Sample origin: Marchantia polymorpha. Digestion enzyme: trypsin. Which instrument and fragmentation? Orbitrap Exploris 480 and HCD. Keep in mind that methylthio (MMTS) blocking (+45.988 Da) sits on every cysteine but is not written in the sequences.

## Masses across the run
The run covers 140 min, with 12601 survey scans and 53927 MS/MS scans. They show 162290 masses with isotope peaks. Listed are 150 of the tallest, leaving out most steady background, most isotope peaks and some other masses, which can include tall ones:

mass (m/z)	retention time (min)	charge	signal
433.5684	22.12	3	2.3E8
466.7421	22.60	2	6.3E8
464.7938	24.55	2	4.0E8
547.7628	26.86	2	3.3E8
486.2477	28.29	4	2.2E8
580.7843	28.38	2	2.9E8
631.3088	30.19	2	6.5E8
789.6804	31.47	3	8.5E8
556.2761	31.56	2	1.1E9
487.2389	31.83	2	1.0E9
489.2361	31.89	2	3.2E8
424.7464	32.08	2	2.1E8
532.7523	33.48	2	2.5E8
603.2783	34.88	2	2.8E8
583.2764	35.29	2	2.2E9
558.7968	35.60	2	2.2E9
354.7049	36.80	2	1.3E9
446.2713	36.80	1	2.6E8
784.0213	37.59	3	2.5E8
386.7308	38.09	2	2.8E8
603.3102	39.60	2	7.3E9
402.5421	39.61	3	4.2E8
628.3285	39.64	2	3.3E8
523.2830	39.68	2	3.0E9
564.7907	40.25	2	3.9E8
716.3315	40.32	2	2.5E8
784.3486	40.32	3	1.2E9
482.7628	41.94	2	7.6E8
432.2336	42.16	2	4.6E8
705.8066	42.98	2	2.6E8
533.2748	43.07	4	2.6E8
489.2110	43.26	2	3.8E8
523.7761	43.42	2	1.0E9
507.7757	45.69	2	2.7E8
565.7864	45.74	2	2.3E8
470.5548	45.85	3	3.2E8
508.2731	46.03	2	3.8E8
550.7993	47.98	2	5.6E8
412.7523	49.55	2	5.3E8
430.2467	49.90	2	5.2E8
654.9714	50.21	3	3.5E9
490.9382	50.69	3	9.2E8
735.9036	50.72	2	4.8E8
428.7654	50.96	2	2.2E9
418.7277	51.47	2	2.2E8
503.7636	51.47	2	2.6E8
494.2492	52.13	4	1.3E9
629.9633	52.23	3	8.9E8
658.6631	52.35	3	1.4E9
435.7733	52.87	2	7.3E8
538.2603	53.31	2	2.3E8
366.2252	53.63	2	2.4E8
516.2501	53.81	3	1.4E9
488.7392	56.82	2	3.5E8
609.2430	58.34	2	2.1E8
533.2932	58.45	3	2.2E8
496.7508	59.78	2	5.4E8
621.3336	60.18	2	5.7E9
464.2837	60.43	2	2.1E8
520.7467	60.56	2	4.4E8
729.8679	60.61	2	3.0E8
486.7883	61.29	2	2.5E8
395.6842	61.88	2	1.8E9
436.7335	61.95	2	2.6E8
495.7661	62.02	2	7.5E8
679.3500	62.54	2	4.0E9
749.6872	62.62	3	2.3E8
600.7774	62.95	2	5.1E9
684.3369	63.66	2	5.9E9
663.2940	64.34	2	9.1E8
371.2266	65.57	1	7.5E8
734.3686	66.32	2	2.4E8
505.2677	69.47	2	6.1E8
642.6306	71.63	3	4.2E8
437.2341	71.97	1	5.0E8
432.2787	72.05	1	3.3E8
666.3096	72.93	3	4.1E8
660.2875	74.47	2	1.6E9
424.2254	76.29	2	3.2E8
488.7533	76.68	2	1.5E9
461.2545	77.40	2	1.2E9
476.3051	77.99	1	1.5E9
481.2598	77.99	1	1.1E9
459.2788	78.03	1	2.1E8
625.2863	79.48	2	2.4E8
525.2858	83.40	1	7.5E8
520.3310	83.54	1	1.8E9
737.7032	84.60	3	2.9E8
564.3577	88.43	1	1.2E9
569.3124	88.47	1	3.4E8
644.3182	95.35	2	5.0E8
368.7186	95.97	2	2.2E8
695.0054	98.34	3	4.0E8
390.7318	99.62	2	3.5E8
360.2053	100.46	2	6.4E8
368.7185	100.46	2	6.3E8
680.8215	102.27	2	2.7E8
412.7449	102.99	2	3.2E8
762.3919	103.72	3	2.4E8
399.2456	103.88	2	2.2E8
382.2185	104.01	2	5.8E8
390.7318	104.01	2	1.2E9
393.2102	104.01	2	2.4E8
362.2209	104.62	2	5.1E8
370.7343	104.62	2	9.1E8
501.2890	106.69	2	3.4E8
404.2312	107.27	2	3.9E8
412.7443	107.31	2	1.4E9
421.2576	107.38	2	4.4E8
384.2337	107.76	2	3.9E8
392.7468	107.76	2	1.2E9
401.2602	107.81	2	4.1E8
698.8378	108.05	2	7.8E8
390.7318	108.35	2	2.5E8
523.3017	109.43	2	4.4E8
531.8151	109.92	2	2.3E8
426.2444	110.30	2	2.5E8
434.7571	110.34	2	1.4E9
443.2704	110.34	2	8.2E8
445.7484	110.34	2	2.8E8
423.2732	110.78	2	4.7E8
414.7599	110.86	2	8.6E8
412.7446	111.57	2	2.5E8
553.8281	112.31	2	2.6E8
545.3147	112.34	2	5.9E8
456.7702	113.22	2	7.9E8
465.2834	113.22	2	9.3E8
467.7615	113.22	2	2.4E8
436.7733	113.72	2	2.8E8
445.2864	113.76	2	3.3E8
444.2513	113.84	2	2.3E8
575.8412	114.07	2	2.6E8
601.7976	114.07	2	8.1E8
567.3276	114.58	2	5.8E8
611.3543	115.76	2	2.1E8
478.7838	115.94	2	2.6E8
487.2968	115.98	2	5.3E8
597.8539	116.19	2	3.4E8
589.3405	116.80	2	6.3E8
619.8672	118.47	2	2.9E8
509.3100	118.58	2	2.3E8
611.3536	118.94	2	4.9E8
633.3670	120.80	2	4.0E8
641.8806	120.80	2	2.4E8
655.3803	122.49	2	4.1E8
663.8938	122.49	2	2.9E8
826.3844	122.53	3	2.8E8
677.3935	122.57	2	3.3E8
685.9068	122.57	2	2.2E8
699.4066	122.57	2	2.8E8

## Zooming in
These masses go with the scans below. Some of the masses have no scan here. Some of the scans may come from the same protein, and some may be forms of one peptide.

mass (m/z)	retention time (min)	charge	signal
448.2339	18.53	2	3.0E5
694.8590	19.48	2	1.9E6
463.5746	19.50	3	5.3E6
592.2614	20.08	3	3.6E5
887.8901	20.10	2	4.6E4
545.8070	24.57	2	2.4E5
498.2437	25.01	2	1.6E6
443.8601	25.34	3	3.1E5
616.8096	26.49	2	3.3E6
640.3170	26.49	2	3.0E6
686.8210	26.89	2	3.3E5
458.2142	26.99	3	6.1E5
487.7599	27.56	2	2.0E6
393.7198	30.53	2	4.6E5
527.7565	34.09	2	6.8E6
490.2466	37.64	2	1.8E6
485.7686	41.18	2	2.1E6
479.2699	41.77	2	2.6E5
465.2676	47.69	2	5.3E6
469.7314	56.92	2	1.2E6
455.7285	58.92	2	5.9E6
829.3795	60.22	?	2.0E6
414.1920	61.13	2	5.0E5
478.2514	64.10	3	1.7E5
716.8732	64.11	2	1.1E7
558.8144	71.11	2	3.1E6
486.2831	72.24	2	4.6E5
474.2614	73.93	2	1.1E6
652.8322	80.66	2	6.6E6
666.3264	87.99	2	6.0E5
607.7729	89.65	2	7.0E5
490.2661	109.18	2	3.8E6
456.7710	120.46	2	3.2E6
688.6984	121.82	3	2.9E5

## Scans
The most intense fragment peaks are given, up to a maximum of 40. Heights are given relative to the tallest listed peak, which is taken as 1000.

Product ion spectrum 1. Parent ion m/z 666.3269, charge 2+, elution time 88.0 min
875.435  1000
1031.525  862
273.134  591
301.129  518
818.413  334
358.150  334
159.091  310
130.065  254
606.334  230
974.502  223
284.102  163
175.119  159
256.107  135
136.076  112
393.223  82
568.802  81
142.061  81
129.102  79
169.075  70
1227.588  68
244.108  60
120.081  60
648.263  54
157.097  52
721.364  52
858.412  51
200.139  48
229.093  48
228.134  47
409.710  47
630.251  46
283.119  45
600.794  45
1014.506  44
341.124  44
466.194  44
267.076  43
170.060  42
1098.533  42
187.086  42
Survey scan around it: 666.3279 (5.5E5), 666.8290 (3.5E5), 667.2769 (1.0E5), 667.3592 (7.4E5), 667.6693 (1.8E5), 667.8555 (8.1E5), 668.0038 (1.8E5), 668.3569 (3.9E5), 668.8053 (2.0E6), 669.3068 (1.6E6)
Sequences that fit:
  NWGVGPDNVFAR	99%
Protein: ABC transporter domain-containing protein (AXG93_473s1180, A0A176W2H0)
Annotation:
immonium F	120.081
int. GV-CO	129.102
int. GV	157.097
immonium W	159.091
y1	175.119
int. WG	244.108
a2	273.134
b2-H2O	283.119
b2-NH3	284.102
b2	301.129
b3-NH3	341.124
b3	358.150
y3	393.223
y7^2	409.710
y11-NH3^2	600.794
y5	606.334
y6	721.364
y7	818.413
y8-NH3	858.412
y8	875.435
y9	974.502
y10-NH3	1014.506
y10	1031.525

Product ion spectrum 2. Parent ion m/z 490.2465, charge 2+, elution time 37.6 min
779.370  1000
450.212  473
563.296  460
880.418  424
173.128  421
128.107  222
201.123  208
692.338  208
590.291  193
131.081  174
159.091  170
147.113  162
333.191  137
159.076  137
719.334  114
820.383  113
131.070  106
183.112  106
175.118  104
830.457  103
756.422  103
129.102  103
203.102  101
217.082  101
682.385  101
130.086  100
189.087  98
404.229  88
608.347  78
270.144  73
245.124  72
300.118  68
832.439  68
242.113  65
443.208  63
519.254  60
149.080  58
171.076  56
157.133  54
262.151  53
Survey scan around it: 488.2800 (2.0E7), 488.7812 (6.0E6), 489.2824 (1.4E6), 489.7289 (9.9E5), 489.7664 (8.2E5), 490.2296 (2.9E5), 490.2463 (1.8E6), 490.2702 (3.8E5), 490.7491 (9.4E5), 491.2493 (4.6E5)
Sequences that fit:
  VTSEIGMSR	99%
Protein: ABC transporter domain-containing protein (AXG93_473s1180, A0A176W2H0)
Annotation:
int. TS-H2O	171.076
a2	173.128
y1	175.118
b2-H2O	183.112
int. TS	189.087
b2	201.123
int. SE	217.082
y2-NH3	245.124
y2	262.151
b3-H2O	270.144
y4	450.212
y5	563.296
y6	692.338
y7	779.370
y8	880.418

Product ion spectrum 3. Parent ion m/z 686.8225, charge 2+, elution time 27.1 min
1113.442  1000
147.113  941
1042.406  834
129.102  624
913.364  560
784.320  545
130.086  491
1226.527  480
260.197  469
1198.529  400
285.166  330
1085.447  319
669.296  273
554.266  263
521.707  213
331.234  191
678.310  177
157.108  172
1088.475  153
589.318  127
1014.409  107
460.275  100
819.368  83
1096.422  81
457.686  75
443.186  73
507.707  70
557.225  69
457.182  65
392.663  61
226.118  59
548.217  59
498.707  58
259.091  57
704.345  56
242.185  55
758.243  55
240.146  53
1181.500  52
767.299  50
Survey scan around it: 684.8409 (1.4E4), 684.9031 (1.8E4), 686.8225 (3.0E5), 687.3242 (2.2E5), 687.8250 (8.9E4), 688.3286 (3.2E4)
Sequences that fit:
  RQPGDDDEEALK	99%
Protein: ABC transporter domain-containing protein (AXG93_473s1180, A0A176W2H0)
Annotation:
y1-H2O	129.102
y1-NH3	130.086
y1	147.113
int. QP	226.118
y2-H2O	242.185
int. EE	259.091
y2	260.197
b2	285.166
y3	331.234
b7^2	392.663
b8^2	457.182
b8^2+i	457.686
y4	460.275
b9^2	521.707
b10-H2O^2	548.217
b5	554.266
b10^2	557.225
y5	589.318
b6	669.296
precursor-NH3^2	678.310
y6	704.345
b7-NH3	767.299
b7	784.320
y7	819.368
b8	913.364
a9	1014.409
b9	1042.406
a10	1085.447
y10	1088.475
b10-NH3	1096.422
b10	1113.442
y11-H2O	1198.529
b11	1226.527

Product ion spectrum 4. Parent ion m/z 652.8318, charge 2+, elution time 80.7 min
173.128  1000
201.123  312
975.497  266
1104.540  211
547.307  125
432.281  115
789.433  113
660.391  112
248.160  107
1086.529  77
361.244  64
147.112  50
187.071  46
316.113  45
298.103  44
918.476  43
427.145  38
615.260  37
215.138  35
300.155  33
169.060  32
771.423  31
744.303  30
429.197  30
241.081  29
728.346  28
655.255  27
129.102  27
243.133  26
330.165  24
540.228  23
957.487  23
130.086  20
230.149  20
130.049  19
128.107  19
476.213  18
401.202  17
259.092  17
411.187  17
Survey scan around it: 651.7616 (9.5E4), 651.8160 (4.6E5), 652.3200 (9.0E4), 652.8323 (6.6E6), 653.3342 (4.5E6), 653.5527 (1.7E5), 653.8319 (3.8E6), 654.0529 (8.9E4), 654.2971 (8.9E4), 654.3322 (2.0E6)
Sequences that fit:
  SLEGEELDALTK	99%
Protein: Malate dehydrogenase (AXG93_4905s1040, A0A176VHL4)
Annotation:
y1-H2O	129.102
y1-NH3	130.086
y1	147.112
int. EG-H2O	169.060
a2	173.128
int. EG	187.071
b2	201.123
int. LT	215.138
y2-H2O	230.149
int. EE-H2O	241.081
int. LE	243.133
y2	248.160
int. EE	259.092
int. EGE-H2O	298.103
int. LEG	300.155
int. EGE	316.113
b3	330.165
y3	361.244
int. DALT	401.202
int. LEGE	429.197
y4	432.281
y5	547.307
y6	660.391
y7-H2O	771.423
y7	789.433
y8	918.476
y9-H2O	957.487
y9	975.497
y10-H2O	1086.529
y10	1104.540

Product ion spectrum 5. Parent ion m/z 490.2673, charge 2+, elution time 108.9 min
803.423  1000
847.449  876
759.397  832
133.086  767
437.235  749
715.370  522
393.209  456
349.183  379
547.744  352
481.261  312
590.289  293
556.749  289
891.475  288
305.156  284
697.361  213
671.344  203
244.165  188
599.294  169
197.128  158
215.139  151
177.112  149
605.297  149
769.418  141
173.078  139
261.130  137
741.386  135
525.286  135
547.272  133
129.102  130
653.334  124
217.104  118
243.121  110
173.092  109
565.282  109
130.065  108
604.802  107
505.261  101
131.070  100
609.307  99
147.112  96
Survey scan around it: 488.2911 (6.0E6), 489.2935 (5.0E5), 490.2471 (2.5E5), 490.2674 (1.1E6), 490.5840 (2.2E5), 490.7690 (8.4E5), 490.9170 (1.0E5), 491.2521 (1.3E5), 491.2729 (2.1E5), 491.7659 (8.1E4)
Sequences that fit: none found

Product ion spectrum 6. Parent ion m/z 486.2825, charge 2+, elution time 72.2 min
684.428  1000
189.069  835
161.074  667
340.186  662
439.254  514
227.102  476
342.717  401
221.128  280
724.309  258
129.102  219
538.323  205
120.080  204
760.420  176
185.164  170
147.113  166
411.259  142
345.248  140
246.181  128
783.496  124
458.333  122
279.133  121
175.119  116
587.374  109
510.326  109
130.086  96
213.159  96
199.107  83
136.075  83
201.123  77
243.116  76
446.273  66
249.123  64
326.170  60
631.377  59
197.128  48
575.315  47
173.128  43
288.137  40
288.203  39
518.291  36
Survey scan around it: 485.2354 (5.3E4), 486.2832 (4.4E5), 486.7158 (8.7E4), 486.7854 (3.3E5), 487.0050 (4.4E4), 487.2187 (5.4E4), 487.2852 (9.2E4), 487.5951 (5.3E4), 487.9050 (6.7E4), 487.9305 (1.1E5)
Sequences that fit:
  GMVPEIVVK	99%
Protein: Uncharacterized protein (AXG93_3802s1020, A0A176VGY8)
Annotation:
y1-H2O	129.102
y1-NH3	130.086
y1	147.113
a2	161.074
int. IV-CO	185.164
b2	189.069
int. VP	197.128
int. PE-CO	199.107
int. IV	213.159
int. PE	227.102
y2	246.181
b3	288.137
int. VPE	326.170
int. PEI	340.186
y6^2	342.717
y3	345.248
int. VPEI	439.254
y4	458.333
int. PEIVV	538.323
y5	587.374
y6	684.428
y7	783.496

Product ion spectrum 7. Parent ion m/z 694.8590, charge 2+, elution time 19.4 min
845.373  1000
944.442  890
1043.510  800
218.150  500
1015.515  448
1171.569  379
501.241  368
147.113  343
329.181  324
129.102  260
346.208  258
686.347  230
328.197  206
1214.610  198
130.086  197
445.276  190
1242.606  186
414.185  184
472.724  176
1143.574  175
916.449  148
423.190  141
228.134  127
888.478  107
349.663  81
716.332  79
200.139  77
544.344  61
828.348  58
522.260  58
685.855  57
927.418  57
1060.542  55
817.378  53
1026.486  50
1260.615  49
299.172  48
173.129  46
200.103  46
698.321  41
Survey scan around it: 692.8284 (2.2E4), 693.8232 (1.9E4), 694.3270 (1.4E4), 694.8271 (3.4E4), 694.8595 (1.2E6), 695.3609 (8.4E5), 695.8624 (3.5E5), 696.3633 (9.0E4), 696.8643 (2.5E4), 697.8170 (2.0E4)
Sequences that fit:
  RTQDGGTEVVQAK	99%
Protein: Malate dehydrogenase (AXG93_4905s1040, A0A176VHL4)
Annotation:
y1-H2O	129.102
y1-NH3	130.086
y1	147.113
int. QA	200.103
y2-H2O	200.139
y2	218.150
int. VQ	228.134
int. VQA	299.172
y3-H2O	328.197
y3-NH3	329.181
y3	346.208
b7-H2O^2	349.663
b8-H2O^2	414.185
b8^2	423.190
y4	445.276
b9^2	472.724
b4	501.241
b10^2	522.260
y5	544.344
precursor-H2O^2	685.855
precursor-NH3^2	686.347
b7-H2O	698.321
b7	716.332
a8	817.378
b8-NH3	828.348
b8	845.373
y9	888.478
a9	916.449
b9-NH3	927.418
b9	944.442
a10	1015.515
b10-NH3	1026.486
b10	1043.510
a11	1143.574
b11	1171.569
a12	1214.610
b12	1242.606

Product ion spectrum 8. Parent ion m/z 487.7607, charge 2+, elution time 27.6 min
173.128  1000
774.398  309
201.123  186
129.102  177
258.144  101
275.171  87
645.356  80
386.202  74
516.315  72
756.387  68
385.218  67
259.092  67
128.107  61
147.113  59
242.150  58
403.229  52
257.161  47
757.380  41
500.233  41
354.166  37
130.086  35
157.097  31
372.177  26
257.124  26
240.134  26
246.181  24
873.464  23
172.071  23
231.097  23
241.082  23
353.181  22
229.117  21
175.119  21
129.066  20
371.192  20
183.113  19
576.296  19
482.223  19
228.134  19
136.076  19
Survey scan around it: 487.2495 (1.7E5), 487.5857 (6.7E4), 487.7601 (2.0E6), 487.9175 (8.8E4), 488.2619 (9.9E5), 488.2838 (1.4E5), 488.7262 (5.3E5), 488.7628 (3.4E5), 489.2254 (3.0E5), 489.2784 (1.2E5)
Sequences that fit:
  TVEELQQK	99%
Protein: DUF4005 domain-containing protein (Mp_3g23600, A0AAF6B415)
Annotation:
y1-H2O	129.102
y1-NH3	130.086
y1	147.113
a2	173.128
b2-H2O	183.113
b2	201.123
int. VE	229.117
int. EE-CO	231.097
int. EE-H2O	241.082
int. LQ	242.150
int. QQ	257.124
y2-H2O	257.161
y2-NH3	258.144
int. EE	259.092
y2	275.171
int. ELQ-H2O	353.181
int. EEL-H2O	354.166
int. ELQ	371.192
int. EEL	372.177
y3-H2O	385.218
y3-NH3	386.202
y3	403.229
int. EELQ	500.233
y4	516.315
y5	645.356
y6-H2O	756.387
y6	774.398
y7	873.464

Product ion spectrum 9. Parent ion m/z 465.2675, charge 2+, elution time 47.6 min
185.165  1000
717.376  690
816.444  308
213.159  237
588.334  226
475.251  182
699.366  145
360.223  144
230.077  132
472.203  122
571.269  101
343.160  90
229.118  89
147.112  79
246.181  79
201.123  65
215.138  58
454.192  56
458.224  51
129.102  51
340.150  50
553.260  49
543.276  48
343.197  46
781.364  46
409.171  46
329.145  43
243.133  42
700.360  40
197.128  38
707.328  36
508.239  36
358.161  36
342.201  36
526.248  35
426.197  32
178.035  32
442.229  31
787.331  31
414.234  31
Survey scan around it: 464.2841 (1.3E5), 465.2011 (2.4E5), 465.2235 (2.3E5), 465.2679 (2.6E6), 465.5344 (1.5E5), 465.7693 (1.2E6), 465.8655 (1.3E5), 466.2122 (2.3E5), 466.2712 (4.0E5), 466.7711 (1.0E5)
Sequences that fit:
  IVEIDNVK	99%
Protein: DUF4005 domain-containing protein (Mp_3g23600, A0AAF6B415)
Annotation:
y1-H2O	129.102
y1	147.112
a2	185.165
int. VE-CO	201.123
b2	213.159
int. EI-CO	215.138
int. VE	229.118
int. DN	230.077
int. EI	243.133
y2	246.181
int. DNV	329.145
int. EID-H2O	340.150
b3	342.201
int. IDN	343.160
y3-NH3	343.197
int. EID	358.161
y3	360.223
int. IDNV	442.229
y4-NH3	458.224
int. EIDN	472.203
y4	475.251
y5	588.334
y6-H2O	699.366
y6	717.376
y7	816.444

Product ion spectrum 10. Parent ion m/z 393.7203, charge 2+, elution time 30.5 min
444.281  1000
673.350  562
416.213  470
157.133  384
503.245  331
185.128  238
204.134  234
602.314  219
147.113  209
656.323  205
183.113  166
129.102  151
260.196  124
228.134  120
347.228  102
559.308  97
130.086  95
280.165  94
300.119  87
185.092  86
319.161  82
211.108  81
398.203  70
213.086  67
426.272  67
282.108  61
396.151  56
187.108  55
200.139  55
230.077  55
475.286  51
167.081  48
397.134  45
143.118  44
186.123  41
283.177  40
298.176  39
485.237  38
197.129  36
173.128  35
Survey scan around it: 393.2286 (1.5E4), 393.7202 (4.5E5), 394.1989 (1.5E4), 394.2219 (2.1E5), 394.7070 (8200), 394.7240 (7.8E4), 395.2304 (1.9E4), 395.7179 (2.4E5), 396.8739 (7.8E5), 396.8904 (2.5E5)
Sequences that fit:
  LAVSPDGK	99%
Protein: Anaphase-promoting complex subunit 4 WD40 domain-containing protein (Mp_3g11810, A0AAF6AZU2)
Annotation:
y1-H2O	129.102
y1-NH3	130.086
y1	147.113
a2	157.133
int. SP-H2O	167.081
int. SP	185.092
b2	185.128
y2-H2O	186.123
y2-NH3	187.108
y2	204.134
int. PD	213.086
int. SPD-H2O	282.108
int. SPD	300.119
y3	319.161
y4-H2O	398.203
y4	416.213
y5-H2O	485.237
y5	503.245
y6	602.314
y7-NH3	656.323
y7	673.350

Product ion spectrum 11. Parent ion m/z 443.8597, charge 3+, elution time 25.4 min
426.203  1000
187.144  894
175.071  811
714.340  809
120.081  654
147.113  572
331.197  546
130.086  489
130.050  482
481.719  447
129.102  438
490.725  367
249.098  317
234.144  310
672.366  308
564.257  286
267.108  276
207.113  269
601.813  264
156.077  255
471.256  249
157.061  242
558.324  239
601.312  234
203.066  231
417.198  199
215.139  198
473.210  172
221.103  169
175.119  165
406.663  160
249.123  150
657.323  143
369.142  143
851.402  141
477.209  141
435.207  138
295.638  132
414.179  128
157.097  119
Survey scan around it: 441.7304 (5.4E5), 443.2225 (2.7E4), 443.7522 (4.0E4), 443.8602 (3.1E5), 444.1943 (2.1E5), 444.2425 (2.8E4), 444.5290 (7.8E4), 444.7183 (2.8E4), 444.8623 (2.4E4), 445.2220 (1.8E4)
Sequences that fit:
  DSFEHGGEGT(-18.01)PSK	80%
  DSFEHGGE(-18.01)GTPSK	5%
Too few site-determining ions to place the modification firmly.
Protein: ABC transporter domain-containing protein (AXG93_473s1180, A0A176W2H0)
Annotation (best match):
immonium F	120.081
y1-H2O	129.102
y1-NH3	130.086
y1	147.113
y3-H2O^2	157.097
a2	175.071
b2	203.066
y2	234.144
int. EH-H2O	249.098
int. EH	267.108
y3	331.197
int. FEH	414.179
y9-H2O^2	417.198
y9^2	426.203
y5	471.256
y10-H2O^2	481.719
y10^2	490.725
y11^2	564.257
y7	657.323
y8	714.340
y9	851.402

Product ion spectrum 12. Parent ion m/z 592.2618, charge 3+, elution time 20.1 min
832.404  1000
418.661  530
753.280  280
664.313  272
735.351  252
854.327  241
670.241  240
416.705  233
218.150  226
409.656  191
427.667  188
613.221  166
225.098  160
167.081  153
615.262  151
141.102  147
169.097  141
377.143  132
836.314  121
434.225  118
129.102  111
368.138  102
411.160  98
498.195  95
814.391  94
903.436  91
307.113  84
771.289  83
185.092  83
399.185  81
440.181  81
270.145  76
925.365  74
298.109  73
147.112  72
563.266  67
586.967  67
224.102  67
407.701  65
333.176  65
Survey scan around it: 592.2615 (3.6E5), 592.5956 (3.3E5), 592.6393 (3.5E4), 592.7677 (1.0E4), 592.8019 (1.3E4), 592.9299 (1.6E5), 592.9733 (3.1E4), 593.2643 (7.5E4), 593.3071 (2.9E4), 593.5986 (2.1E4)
Sequences that fit:
  HSADSDGTTAPATETDAK	99%
Protein: Bidirectional sugar transporter SWEET (Mp_4g04860, A0AAF6B6G1)
Annotation:
y1-H2O	129.102
int. AP-CO	141.102
y1	147.112
int. AP	169.097
y2	218.150
b2	225.098
int. TAP	270.145
b6-H2O^2	298.109
b6^2	307.113
y3	333.176
b8-H2O^2	377.143
int. PATE	399.185
y8-H2O^2	407.701
b4	411.160
y8^2	416.705
b9-H2O^2	427.667
y4	434.225
b5	498.195
y5	563.266
b6	613.221
int. PATETD	615.262
y6	664.313
b7	670.241
y7	735.351
b8-H2O	753.280
b8	771.289
y8-H2O	814.391
y8	832.404
b9-H2O	854.327
y9	903.436
b10-H2O	925.365

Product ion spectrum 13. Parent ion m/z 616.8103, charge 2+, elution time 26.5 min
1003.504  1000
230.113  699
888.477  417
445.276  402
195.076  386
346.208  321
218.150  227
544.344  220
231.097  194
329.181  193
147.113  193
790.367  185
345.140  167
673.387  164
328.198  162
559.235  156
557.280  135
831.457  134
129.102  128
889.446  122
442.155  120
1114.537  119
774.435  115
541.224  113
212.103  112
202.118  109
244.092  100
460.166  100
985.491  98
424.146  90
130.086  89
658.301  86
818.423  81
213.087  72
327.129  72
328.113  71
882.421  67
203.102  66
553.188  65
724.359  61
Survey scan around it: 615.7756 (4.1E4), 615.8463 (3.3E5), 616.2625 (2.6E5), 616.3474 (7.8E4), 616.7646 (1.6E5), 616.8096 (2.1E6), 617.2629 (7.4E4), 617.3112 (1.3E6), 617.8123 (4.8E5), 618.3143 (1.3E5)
Compared with scan 7, the neutral mass is about 156.10 Da lighter. Shared peaks include that scan's y1, y2, y3, y4, y5 and y9. Shifted by that mass: that scan's b4 to 345.140 (b3 here).
Sequences that fit:
  TQDGGTEVVQAK	99%
Protein: Malate dehydrogenase (AXG93_4905s1040, A0A176VHL4)
Annotation:
y1-H2O	129.102
y1-NH3	130.086
y1	147.113
a2	202.118
int. TE-CO	203.102
b2-H2O	212.103
b2-NH3	213.087
y2	218.150
b2	230.113
int. TE	231.097
int. QD	244.092
b3-H2O	327.129
b3-NH3	328.113
y3-H2O	328.198
y3-NH3	329.181
b3	345.140
y3	346.208
b5-NH3	442.155
y4	445.276
y5	544.344
y11-H2O^2	557.280
y6	673.387
y7	774.435
y8	831.457
y9	888.477
y10-H2O	985.491
y10	1003.504
y11-NH3	1114.537

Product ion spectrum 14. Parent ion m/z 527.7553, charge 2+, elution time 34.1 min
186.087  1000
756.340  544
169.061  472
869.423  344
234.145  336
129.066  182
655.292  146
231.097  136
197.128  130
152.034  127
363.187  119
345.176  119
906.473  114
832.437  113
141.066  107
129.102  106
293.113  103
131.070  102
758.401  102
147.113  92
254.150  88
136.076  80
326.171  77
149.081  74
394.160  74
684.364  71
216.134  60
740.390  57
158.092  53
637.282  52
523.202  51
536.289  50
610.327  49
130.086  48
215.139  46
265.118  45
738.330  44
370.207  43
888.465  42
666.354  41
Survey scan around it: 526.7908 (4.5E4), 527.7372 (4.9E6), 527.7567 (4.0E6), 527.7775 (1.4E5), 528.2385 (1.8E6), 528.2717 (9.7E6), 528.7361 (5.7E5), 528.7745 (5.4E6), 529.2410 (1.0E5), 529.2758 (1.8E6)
Sequences that fit:
  GQITEYESK	99%
Protein: Malate dehydrogenase (AXG93_4905s1040, A0A176VHL4)
Annotation:
y1-H2O	129.102
y1-NH3	130.086
immonium Y	136.076
y1	147.113
a2	158.092
b2-NH3	169.061
b2	186.087
int. IT-H2O	197.128
int. IT	215.139
y2-H2O	216.134
int. TE	231.097
y2	234.145
int. EY-CO	265.118
int. EY	293.113
y3-H2O	345.176
y3	363.187
int. TEY	394.160
int. TEYE	523.202
y5-H2O	637.282
y5	655.292
y6-H2O	738.330
y6	756.340
y7	869.423

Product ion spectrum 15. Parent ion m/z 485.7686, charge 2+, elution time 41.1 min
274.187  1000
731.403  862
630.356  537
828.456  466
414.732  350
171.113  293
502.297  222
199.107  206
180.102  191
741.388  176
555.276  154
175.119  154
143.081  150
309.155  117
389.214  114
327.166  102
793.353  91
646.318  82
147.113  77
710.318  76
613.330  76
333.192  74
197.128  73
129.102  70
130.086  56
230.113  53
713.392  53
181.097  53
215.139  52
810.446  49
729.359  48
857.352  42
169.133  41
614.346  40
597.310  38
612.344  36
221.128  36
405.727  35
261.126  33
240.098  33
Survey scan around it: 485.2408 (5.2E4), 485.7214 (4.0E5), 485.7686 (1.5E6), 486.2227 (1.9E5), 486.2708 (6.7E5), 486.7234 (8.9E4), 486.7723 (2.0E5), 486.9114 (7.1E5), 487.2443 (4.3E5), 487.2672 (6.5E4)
Sequences that fit:
  AAPTQLDVR	99%
Protein: ABC transporter domain-containing protein (AXG93_473s1180, A0A176W2H0)
Annotation:
b2	143.081
int. PT-CO	171.113
y1	175.119
int. PT-H2O	181.097
int. PT	199.107
int. TQ	230.113
y2	274.187
int. PTQ-H2O	309.155
int. PTQ	327.166
y3	389.214
y7-H2O^2	405.727
y7^2	414.732
y4	502.297
int. PTQLD	555.276
y5-H2O	612.344
y5-NH3	613.330
y5	630.356
y6-H2O	713.392
y6	731.403
y7-H2O	810.446
y7	828.456

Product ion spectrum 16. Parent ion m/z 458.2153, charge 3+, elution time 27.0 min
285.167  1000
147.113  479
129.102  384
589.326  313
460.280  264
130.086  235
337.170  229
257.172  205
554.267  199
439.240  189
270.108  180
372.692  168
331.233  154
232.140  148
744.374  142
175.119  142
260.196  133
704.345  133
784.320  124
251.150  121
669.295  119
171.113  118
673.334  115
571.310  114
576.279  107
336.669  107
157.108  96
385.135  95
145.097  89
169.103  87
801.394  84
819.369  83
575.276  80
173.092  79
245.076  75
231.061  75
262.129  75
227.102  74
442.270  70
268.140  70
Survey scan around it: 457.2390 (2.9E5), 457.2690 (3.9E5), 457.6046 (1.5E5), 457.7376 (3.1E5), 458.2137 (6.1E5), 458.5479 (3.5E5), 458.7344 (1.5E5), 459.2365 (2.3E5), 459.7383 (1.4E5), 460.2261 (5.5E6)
The same neutral mass as scan 3, in a different charge state and at about the same time. The peaks in common include scan 3's b6, b7, y1, y2, y3, y4, y6 and y7.
Sequences that fit:
  RQPGDDDEEALK	99%
Protein: ABC transporter domain-containing protein (AXG93_473s1180, A0A176W2H0)
Annotation:
y1-H2O	129.102
y1-NH3	130.086
y1	147.113
int. DD	231.061
int. DE	245.076
a2	257.172
y2	260.196
b2-NH3	268.140
int. PGD	270.108
b2	285.167
y3	331.233
int. PGDD	385.135
b4	439.240
y4	460.280
b5	554.267
y5-H2O	571.310
b6	669.295
y6	704.345
b7	784.320
y7	819.369

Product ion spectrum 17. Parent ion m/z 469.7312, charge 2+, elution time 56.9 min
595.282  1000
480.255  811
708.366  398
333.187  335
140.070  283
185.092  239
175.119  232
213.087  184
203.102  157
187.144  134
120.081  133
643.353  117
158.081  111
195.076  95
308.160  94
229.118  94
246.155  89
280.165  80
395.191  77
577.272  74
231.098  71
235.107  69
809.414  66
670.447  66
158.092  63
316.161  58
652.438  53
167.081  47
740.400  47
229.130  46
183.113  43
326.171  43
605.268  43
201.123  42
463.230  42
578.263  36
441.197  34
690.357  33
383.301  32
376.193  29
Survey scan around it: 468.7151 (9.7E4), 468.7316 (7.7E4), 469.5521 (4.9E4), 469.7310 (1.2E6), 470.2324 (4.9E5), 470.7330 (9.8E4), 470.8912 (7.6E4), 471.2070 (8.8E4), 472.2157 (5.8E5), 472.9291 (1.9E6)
Sequences that fit:
  ETLDFSAR	99%
Protein: ABC transporter domain-containing protein (AXG93_473s1180, A0A176W2H0)
Annotation:
immonium F	120.081
y1-NH3	158.092
y1	175.119
int. LD-CO	201.123
a2	203.102
b2-H2O	213.087
int. LD	229.118
y2-NH3	229.130
b2	231.098
int. FS	235.107
y2	246.155
y3-NH3	316.161
b3-H2O	326.171
y3	333.187
b4-H2O	441.197
y4-NH3	463.230
y4	480.255
y5-H2O	577.272
y5	595.282
y6-H2O	690.357
y6	708.366
y7	809.414

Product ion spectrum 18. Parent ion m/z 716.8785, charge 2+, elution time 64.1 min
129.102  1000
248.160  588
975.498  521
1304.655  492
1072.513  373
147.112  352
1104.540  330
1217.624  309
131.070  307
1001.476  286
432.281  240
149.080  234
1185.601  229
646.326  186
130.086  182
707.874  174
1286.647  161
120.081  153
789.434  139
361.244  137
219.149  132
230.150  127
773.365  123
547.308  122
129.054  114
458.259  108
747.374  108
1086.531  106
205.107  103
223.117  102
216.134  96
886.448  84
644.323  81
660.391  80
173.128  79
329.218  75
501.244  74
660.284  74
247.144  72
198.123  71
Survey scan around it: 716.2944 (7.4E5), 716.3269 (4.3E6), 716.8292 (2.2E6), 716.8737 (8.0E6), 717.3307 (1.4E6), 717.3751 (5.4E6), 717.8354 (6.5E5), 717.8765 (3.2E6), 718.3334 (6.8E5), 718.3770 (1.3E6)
Against scan 4, the neutral mass is about 128.09 Da heavier. The peaks in common include scan 4's y2, y3, y4, y5, y6, y7, y9 and y10. Shifted by that mass: that scan's b2 to 329.218 (b3 here), b3 to 458.259 (b4 here).
Sequences that fit:
  KSLEGEELDALTK	99%
Protein: Malate dehydrogenase (AXG93_4905s1040, A0A176VHL4)
Annotation:
y1-H2O	129.102
y1-NH3	130.086
y1	147.112
b2-H2O	198.123
b2	216.134
y2-H2O	230.150
y2	248.160
b3	329.218
y3	361.244
y4	432.281
b4	458.259
b9^2	501.244
y5	547.308
b6	644.323
y6	660.391
precursor-H2O^2	707.874
b7	773.365
y7	789.434
b8	886.448
y9	975.498
b9	1001.476
b10	1072.513
y10-H2O	1086.531
y10	1104.540
b11	1185.601
y11	1217.624
b12	1286.647
y12	1304.655

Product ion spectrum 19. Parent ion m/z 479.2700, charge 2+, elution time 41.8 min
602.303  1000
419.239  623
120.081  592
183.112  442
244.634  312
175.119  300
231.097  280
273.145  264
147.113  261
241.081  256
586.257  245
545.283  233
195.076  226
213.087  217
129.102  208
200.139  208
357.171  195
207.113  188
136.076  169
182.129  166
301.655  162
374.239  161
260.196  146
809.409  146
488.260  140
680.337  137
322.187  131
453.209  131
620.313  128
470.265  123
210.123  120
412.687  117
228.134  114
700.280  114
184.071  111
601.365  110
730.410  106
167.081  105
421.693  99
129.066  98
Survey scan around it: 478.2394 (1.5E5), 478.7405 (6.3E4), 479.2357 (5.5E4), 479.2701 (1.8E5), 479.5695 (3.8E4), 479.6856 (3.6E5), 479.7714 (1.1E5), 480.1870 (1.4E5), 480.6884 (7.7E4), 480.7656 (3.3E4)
Sequences that fit:
  QVENINLK	99%
Protein: Bidirectional sugar transporter SWEET (Mp_4g04860, A0AAF6B6G1)
Annotation:
y1-H2O	129.102
y1	147.113
a2	200.139
b2-H2O	210.123
b2	228.134
y2	260.196
y3	374.239
b4-H2O	453.209
precursor-H2O^2	470.265
y5	601.365
b6-H2O	680.337
y6	730.410

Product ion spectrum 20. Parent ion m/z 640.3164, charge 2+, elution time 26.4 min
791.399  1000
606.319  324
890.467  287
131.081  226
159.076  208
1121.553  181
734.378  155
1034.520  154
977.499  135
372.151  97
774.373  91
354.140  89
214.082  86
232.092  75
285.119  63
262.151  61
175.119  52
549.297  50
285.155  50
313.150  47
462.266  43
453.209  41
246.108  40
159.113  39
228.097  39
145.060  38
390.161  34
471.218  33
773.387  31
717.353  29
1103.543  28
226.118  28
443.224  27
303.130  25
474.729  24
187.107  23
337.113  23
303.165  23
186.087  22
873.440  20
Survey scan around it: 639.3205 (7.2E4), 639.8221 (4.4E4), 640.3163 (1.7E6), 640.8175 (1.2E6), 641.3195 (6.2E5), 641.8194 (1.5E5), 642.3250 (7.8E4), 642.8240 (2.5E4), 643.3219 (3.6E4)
Sequences that fit:
  SASGSVGQGSSISR	99%
Protein: ABC transporter domain-containing protein (AXG93_473s1180, A0A176W2H0)
Annotation:
a2	131.081
int. SG	145.060
b2	159.076
int. SV-CO	159.113
y1	175.119
int. GQ	186.087
int. SV	187.107
int. SGS-H2O	214.082
b3-H2O	228.097
int. SGS	232.092
b3	246.108
y2	262.151
b4-H2O	285.119
int. VGQ	285.155
b4	303.130
b5-H2O	372.151
b5	390.161
y4	462.266
b6-H2O	471.218
y5	549.297
y6	606.319
y7-NH3	717.353
y7	734.378
y8-H2O	773.387
y8-NH3	774.373
y8	791.399
y9-NH3	873.440
y9	890.467
y10	977.499
y11	1034.520
y12-H2O	1103.543
y12	1121.553

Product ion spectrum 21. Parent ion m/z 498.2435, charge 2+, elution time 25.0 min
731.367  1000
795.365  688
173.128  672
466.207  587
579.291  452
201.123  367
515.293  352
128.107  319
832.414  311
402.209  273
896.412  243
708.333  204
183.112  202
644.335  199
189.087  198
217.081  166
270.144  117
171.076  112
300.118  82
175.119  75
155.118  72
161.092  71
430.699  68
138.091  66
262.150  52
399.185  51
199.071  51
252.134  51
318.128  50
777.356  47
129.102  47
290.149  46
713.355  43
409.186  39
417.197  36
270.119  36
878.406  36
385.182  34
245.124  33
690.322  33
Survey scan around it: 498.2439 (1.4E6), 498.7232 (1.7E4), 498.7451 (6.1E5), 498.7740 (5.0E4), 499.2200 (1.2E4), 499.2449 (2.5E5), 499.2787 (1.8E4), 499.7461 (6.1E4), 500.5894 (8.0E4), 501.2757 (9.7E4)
Compared with scan 2, the neutral mass is about 15.99 Da heavier. The peaks in common include that scan's b2, y1 and y2. Moved by the same mass: that scan's y4 to 466.207, y5 to 579.291, y6 to 708.333, y7 to 795.365, y8 to 896.412.
Sequences that fit:
  VTSEIGM(+15.99)SR	99%
Protein: ABC transporter domain-containing protein (AXG93_473s1180, A0A176W2H0)
Annotation:
int. TS-CO	161.092
int. TS-H2O	171.076
a2	173.128
y1	175.119
b2-H2O	183.112
int. TS	189.087
int. SE-H2O	199.071
b2	201.123
int. SE	217.081
y2-NH3	245.124
y2	262.150
b3-H2O	270.144
y5^2	290.149
int. TSE-H2O	300.118
int. TSE	318.128
b4-H2O	399.185
y4-CH4SO	402.209
y3	409.186
b4	417.197
y4	466.207
y5-CH4SO	515.293
y5	579.291
y6-CH4SO	644.335
y6-H2O	690.322
y6	708.333
y7-CH4SO	731.367
y7-H2O	777.356
y7	795.365
y8-CH4SO	832.414
y8-H2O	878.406
y8	896.412

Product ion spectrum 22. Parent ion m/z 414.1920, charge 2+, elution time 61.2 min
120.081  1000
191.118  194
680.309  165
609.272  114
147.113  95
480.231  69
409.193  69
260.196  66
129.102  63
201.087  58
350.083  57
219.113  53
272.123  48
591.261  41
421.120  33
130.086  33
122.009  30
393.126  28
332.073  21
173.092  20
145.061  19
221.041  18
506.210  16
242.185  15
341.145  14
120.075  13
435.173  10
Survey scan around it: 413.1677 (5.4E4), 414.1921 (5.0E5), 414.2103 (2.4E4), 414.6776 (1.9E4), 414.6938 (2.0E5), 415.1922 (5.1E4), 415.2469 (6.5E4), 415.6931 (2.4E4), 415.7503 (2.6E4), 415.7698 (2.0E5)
Sequences that fit:
  FAEACLK	99%
Protein: Malate dehydrogenase (AXG93_4905s1040, A0A176VHL4)
Annotation:
immonium F	120.081
y1-H2O	129.102
y1-NH3	130.086
y1	147.113
int. AE-CO	173.092
a2	191.118
int. AE	201.087
b2	219.113
int. AC	221.041
y2-H2O	242.185
y2	260.196
int. AEA	272.123
int. EAC-H2O	332.073
int. EAC	350.083
y3	409.193
int. AEAC	421.120
y4	480.231
y5-H2O	591.261
y5	609.272
y6	680.309

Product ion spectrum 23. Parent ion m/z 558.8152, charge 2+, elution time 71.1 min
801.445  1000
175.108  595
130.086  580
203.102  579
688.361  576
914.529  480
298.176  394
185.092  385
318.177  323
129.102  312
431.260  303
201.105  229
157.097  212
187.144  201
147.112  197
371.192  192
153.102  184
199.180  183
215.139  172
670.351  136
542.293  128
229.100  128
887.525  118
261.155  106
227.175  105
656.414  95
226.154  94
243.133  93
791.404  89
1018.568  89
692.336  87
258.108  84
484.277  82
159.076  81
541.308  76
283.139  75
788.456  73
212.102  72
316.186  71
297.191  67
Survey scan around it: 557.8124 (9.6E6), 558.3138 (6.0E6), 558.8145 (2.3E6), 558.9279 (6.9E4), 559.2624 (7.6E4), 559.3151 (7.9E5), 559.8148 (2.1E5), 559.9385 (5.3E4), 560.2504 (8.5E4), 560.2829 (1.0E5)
Sequences that fit:
  TTILEQLGNK	99%
Protein: ABC transporter domain-containing protein (AXG93_473s1180, A0A176W2H0)
Annotation:
y1-H2O	129.102
y1-NH3	130.086
y1	147.112
a2	175.108
b2-H2O	185.092
int. TI-CO	187.144
int. IL-CO	199.180
b2	203.102
int. TI	215.139
int. IL	227.175
int. LE	243.133
int. EQ	258.108
y2	261.155
b3-H2O	298.176
b3	316.186
y3	318.177
int. LEQ	371.192
y4	431.260
int. ILEQ	484.277
y5-NH3	542.293
y6-H2O	670.351
y6	688.361
y7	801.445
y8	914.529

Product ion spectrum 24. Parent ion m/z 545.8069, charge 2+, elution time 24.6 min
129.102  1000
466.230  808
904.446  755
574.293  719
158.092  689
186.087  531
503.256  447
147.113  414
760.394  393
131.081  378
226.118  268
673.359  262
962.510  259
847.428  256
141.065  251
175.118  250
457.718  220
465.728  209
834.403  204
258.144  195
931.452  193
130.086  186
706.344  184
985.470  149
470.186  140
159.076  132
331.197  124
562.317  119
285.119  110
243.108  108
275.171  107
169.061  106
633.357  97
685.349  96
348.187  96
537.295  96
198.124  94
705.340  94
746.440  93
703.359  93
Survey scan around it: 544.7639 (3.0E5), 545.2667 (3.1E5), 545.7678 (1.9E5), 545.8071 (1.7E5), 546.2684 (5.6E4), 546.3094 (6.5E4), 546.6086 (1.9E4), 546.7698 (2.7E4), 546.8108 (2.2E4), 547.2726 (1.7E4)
Sequences that fit:
  KSELASSIQK	99%
Protein: Malate dehydrogenase (AXG93_4905s1040, A0A176VHL4)
Annotation:
y1-H2O	129.102
y1-NH3	130.086
y1	147.113
b2-H2O	198.124
y2-NH3	258.144
y2	275.171
precursor-NH3^2	537.295
y5	562.317
y6	633.357
b7-H2O	685.349
b7	703.359
y7	746.440
y9	962.510

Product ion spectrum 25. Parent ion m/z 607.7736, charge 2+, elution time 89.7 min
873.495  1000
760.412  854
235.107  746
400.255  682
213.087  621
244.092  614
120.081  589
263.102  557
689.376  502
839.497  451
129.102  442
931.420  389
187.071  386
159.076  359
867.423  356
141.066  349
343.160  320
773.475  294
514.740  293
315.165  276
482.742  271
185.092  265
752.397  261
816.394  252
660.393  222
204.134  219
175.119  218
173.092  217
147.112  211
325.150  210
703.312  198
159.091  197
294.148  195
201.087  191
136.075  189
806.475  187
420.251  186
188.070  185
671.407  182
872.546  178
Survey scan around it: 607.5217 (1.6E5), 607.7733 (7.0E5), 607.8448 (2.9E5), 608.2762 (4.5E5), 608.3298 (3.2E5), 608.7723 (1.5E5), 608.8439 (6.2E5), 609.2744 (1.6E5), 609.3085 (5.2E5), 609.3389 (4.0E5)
Sequences that fit:
  ADPDLDFFM(+15.99)K	90%
Protein: ABC transporter domain-containing protein (AXG93_473s1180, A0A176W2H0)
Annotation:
immonium F	120.081
y1-H2O	129.102
y1	147.112
a2	159.076
b2	187.071
y2	294.148
y8-CH4SO^2	482.742
y8^2	514.740
y5	703.312
y6-CH4SO	752.397
y6	816.394
y7-CH4SO	867.423
y7	931.420
Likely co-fragmented peptide: EAAAVILDVVSK (2+), giving b2 201.087, b4 343.160, y6 660.393, y7 773.475, y8 872.546

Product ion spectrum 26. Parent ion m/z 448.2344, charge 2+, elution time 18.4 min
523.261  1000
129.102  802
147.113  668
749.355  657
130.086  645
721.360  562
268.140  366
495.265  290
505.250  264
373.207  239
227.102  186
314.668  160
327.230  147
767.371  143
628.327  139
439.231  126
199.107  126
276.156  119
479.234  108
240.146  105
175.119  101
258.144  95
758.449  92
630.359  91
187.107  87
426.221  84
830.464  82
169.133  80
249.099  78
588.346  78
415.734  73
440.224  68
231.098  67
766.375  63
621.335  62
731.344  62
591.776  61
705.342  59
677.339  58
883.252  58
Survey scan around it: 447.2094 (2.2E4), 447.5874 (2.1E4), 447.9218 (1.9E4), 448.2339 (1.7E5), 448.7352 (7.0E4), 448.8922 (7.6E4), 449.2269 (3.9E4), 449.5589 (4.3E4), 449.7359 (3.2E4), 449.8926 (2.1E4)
Sequences that fit:
  (-17.03)-QRPGTPEK	95%
Protein: DUF4005 domain-containing protein (Mp_3g23600, A0AAF6B415)
Annotation:
y1-H2O	129.102
y1-NH3	130.086
y1	147.113
int. TP	199.107
int. PE	227.102
a2	240.146
y2-H2O	258.144
b2	268.140
y2	276.156
y6^2	314.668
y3	373.207
precursor-H2O^2	439.231
a5	495.265
b5-H2O	505.250
b5	523.261
y6	628.327
a7	721.360
b7-H2O	731.344
b7	749.355

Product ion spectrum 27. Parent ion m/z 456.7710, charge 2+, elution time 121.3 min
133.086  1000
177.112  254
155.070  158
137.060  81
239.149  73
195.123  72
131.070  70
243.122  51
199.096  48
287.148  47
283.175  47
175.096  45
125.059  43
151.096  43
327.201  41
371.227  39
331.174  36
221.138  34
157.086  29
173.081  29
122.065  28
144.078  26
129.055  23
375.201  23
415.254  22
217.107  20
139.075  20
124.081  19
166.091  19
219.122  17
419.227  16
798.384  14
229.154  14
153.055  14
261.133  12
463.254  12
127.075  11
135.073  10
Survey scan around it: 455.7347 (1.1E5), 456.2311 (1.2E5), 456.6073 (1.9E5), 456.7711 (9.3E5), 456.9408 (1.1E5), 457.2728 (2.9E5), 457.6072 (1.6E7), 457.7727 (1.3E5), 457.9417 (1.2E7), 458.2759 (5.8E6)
Sequences that fit: no confident match

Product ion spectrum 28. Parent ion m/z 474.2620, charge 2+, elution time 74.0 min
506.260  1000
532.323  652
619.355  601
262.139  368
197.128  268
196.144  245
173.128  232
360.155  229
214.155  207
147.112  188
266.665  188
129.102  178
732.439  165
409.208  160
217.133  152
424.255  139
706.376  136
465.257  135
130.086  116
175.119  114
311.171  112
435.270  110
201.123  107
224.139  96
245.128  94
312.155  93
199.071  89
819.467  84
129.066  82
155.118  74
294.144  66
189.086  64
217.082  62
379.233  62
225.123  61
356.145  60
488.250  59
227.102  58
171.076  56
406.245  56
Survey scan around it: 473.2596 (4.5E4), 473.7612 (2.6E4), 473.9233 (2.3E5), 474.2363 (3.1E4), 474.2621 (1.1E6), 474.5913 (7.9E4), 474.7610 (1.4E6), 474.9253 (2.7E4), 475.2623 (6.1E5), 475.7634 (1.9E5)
Sequences that fit:
  QLSIPFDK	99%
Protein: ABC transporter domain-containing protein (AXG93_473s1180, A0A176W2H0)
Annotation:
y1-H2O	129.102
y1-NH3	130.086
y1	147.112
int. LS-CO	173.128
int. LS	201.123
a2	214.155
int. PF-CO	217.133
b2-H2O	224.139
b2-NH3	225.123
int. PF	245.128
y2	262.139
b3-H2O	311.171
b3-NH3	312.155
int. PFD	360.155
y3	409.208
b4-H2O	424.255
precursor-H2O^2	465.257
y4-H2O	488.250
y4	506.260
y6	706.376
y7	819.467

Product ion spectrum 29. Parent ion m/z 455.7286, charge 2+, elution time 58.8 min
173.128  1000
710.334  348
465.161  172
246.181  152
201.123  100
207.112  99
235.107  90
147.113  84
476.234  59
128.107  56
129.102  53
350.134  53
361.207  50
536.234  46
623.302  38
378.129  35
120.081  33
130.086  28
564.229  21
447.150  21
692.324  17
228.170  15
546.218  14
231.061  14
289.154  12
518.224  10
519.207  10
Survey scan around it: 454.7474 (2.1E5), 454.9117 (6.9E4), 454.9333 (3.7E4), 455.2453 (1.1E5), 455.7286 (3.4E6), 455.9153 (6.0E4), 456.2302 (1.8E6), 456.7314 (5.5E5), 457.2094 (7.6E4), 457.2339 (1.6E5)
Sequences that fit:
  SISFDDVK	99%
Protein: ABC transporter domain-containing protein (AXG93_473s1180, A0A176W2H0)
Annotation:
immonium F	120.081
y1-H2O	129.102
y1-NH3	130.086
y1	147.113
a2	173.128
b2	201.123
int. SF-CO	207.112
y2-H2O	228.170
int. DD	231.061
int. SF	235.107
y2	246.181
int. SFD	350.134
y3	361.207
int. FDD	378.129
int. SFDD	465.161
y4	476.234
y5	623.302
y6-H2O	692.324
y6	710.334

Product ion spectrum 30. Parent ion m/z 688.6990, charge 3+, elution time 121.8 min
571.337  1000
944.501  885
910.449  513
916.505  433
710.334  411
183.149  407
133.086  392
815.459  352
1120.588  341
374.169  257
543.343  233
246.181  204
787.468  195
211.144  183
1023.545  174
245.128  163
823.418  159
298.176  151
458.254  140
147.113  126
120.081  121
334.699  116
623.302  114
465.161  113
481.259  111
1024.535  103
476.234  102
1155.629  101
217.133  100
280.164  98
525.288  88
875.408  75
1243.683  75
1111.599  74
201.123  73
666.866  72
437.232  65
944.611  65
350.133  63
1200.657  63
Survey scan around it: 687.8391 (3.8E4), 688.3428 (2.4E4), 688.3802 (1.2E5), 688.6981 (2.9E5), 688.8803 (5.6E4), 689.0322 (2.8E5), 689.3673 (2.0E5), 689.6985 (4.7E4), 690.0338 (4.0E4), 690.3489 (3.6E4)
Relative to scan 29, the neutral mass is about 1153.63 Da heavier. Recurring here: scan 29's y1, y2, y4, y5 and y6.
Sequences that fit:
  RGMILPFEPLSISFDDVK	99%
Protein: ABC transporter domain-containing protein (AXG93_473s1180, A0A176W2H0)
Annotation:
immonium F	120.081
y1	147.113
int. LP-CO	183.149
int. LS	201.123
int. LP	211.144
int. PF-CO	217.133
int. PF	245.128
y2	246.181
int. PLS-H2O	280.164
int. PLS	298.176
b6^2	334.699
int. SFD	350.133
int. PFE	374.169
b4	458.254
int. SFDD	465.161
y4	476.234
a5	543.343
b5	571.337
y5	623.302
y6	710.334
a7	787.468
b7	815.459
y7	823.418
y8	910.449
a8	916.505
b8	944.501
b9-NH3	1024.535
y10	1120.588

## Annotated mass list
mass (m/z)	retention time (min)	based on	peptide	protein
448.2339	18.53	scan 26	(-17.03)-QRPGTPEK	DUF4005 domain-containing protein (A0AAF6B415)
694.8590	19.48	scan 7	RTQDGGTEVVQAK	Malate dehydrogenase (A0A176VHL4)
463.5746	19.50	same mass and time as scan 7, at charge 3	RTQDGGTEVVQAK	Malate dehydrogenase (A0A176VHL4)
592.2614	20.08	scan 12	HSADSDGTTAPATETDAK	Bidirectional sugar transporter SWEET (A0AAF6B6G1)
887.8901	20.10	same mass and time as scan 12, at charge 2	HSADSDGTTAPATETDAK	Bidirectional sugar transporter SWEET (A0AAF6B6G1)
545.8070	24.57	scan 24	KSELASSIQK	Malate dehydrogenase (A0A176VHL4)
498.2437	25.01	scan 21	VTSEIGM(+15.99)SR	ABC transporter domain-containing protein (A0A176W2H0)
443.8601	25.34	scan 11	DSFEHGGEGT(-18.01)PSK (site uncertain)	ABC transporter domain-containing protein (A0A176W2H0)
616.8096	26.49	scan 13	TQDGGTEVVQAK	Malate dehydrogenase (A0A176VHL4)
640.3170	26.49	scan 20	SASGSVGQGSSISR	ABC transporter domain-containing protein (A0A176W2H0)
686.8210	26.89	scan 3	RQPGDDDEEALK	ABC transporter domain-containing protein (A0A176W2H0)
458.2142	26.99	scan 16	RQPGDDDEEALK	ABC transporter domain-containing protein (A0A176W2H0)
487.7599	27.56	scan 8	TVEELQQK	DUF4005 domain-containing protein (A0AAF6B415)
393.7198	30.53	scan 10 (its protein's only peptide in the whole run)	LAVSPDGK	Anaphase-promoting complex subunit 4 WD40 domain-containing protein (A0AAF6AZU2) (rests on one peptide)
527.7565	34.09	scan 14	GQITEYESK	Malate dehydrogenase (A0A176VHL4)
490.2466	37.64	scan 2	VTSEIGMSR	ABC transporter domain-containing protein (A0A176W2H0)
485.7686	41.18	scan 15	AAPTQLDVR	ABC transporter domain-containing protein (A0A176W2H0)
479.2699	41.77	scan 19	QVENINLK	Bidirectional sugar transporter SWEET (A0AAF6B6G1)
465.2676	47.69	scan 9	IVEIDNVK	DUF4005 domain-containing protein (A0AAF6B415)
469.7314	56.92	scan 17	ETLDFSAR	ABC transporter domain-containing protein (A0A176W2H0)
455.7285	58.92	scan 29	SISFDDVK	ABC transporter domain-containing protein (A0A176W2H0)
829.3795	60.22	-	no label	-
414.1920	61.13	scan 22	FAEACLK	Malate dehydrogenase (A0A176VHL4)
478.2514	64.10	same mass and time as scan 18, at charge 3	KSLEGEELDALTK	Malate dehydrogenase (A0A176VHL4)
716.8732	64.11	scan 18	KSLEGEELDALTK	Malate dehydrogenase (A0A176VHL4)
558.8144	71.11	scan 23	TTILEQLGNK	ABC transporter domain-containing protein (A0A176W2H0)
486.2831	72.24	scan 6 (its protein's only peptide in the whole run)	GMVPEIVVK	Uncharacterized protein (A0A176VGY8) (rests on one peptide)
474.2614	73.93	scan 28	QLSIPFDK	ABC transporter domain-containing protein (A0A176W2H0)
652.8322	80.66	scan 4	SLEGEELDALTK	Malate dehydrogenase (A0A176VHL4)
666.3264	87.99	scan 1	NWGVGPDNVFAR	ABC transporter domain-containing protein (A0A176W2H0)
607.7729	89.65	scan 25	ADPDLDFFM(+15.99)K	ABC transporter domain-containing protein (A0A176W2H0)
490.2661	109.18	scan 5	no label	-
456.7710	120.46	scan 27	no label	-
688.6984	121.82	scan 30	RGMILPFEPLSISFDDVK	ABC transporter domain-containing protein (A0A176W2H0)

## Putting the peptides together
- Scans 1, 2, 3, 11, 15, 16, 17, 20, 21, 23, 25, 28, 29 and 30: 12 peptides of ABC transporter domain-containing protein (AXG93_473s1180, A0A176W2H0). These scans cover residues 39-50, 56-67, 82-100, 273-280, 305-314, 503-510, 839-852, 865-873 and 892-922 of its 1517 residues.
- Scans 4, 7, 13, 14, 18, 22 and 24: 7 peptides of Malate dehydrogenase (AXG93_4905s1040, A0A176VHL4). These scans cover residues 226-251, 268-274, 317-325 and 331-340 of its 348 residues.
- Scans 8, 9 and 26: 3 peptides of DUF4005 domain-containing protein (Mp_3g23600, A0AAF6B415). These scans cover residues 266-273, 358-365 and 576-583 of its 682 residues.
- Scans 12 and 19: 2 peptides of Bidirectional sugar transporter SWEET (Mp_4g04860, A0AAF6B6G1). These scans cover residues 224-231 and 236-253 of its 261 residues.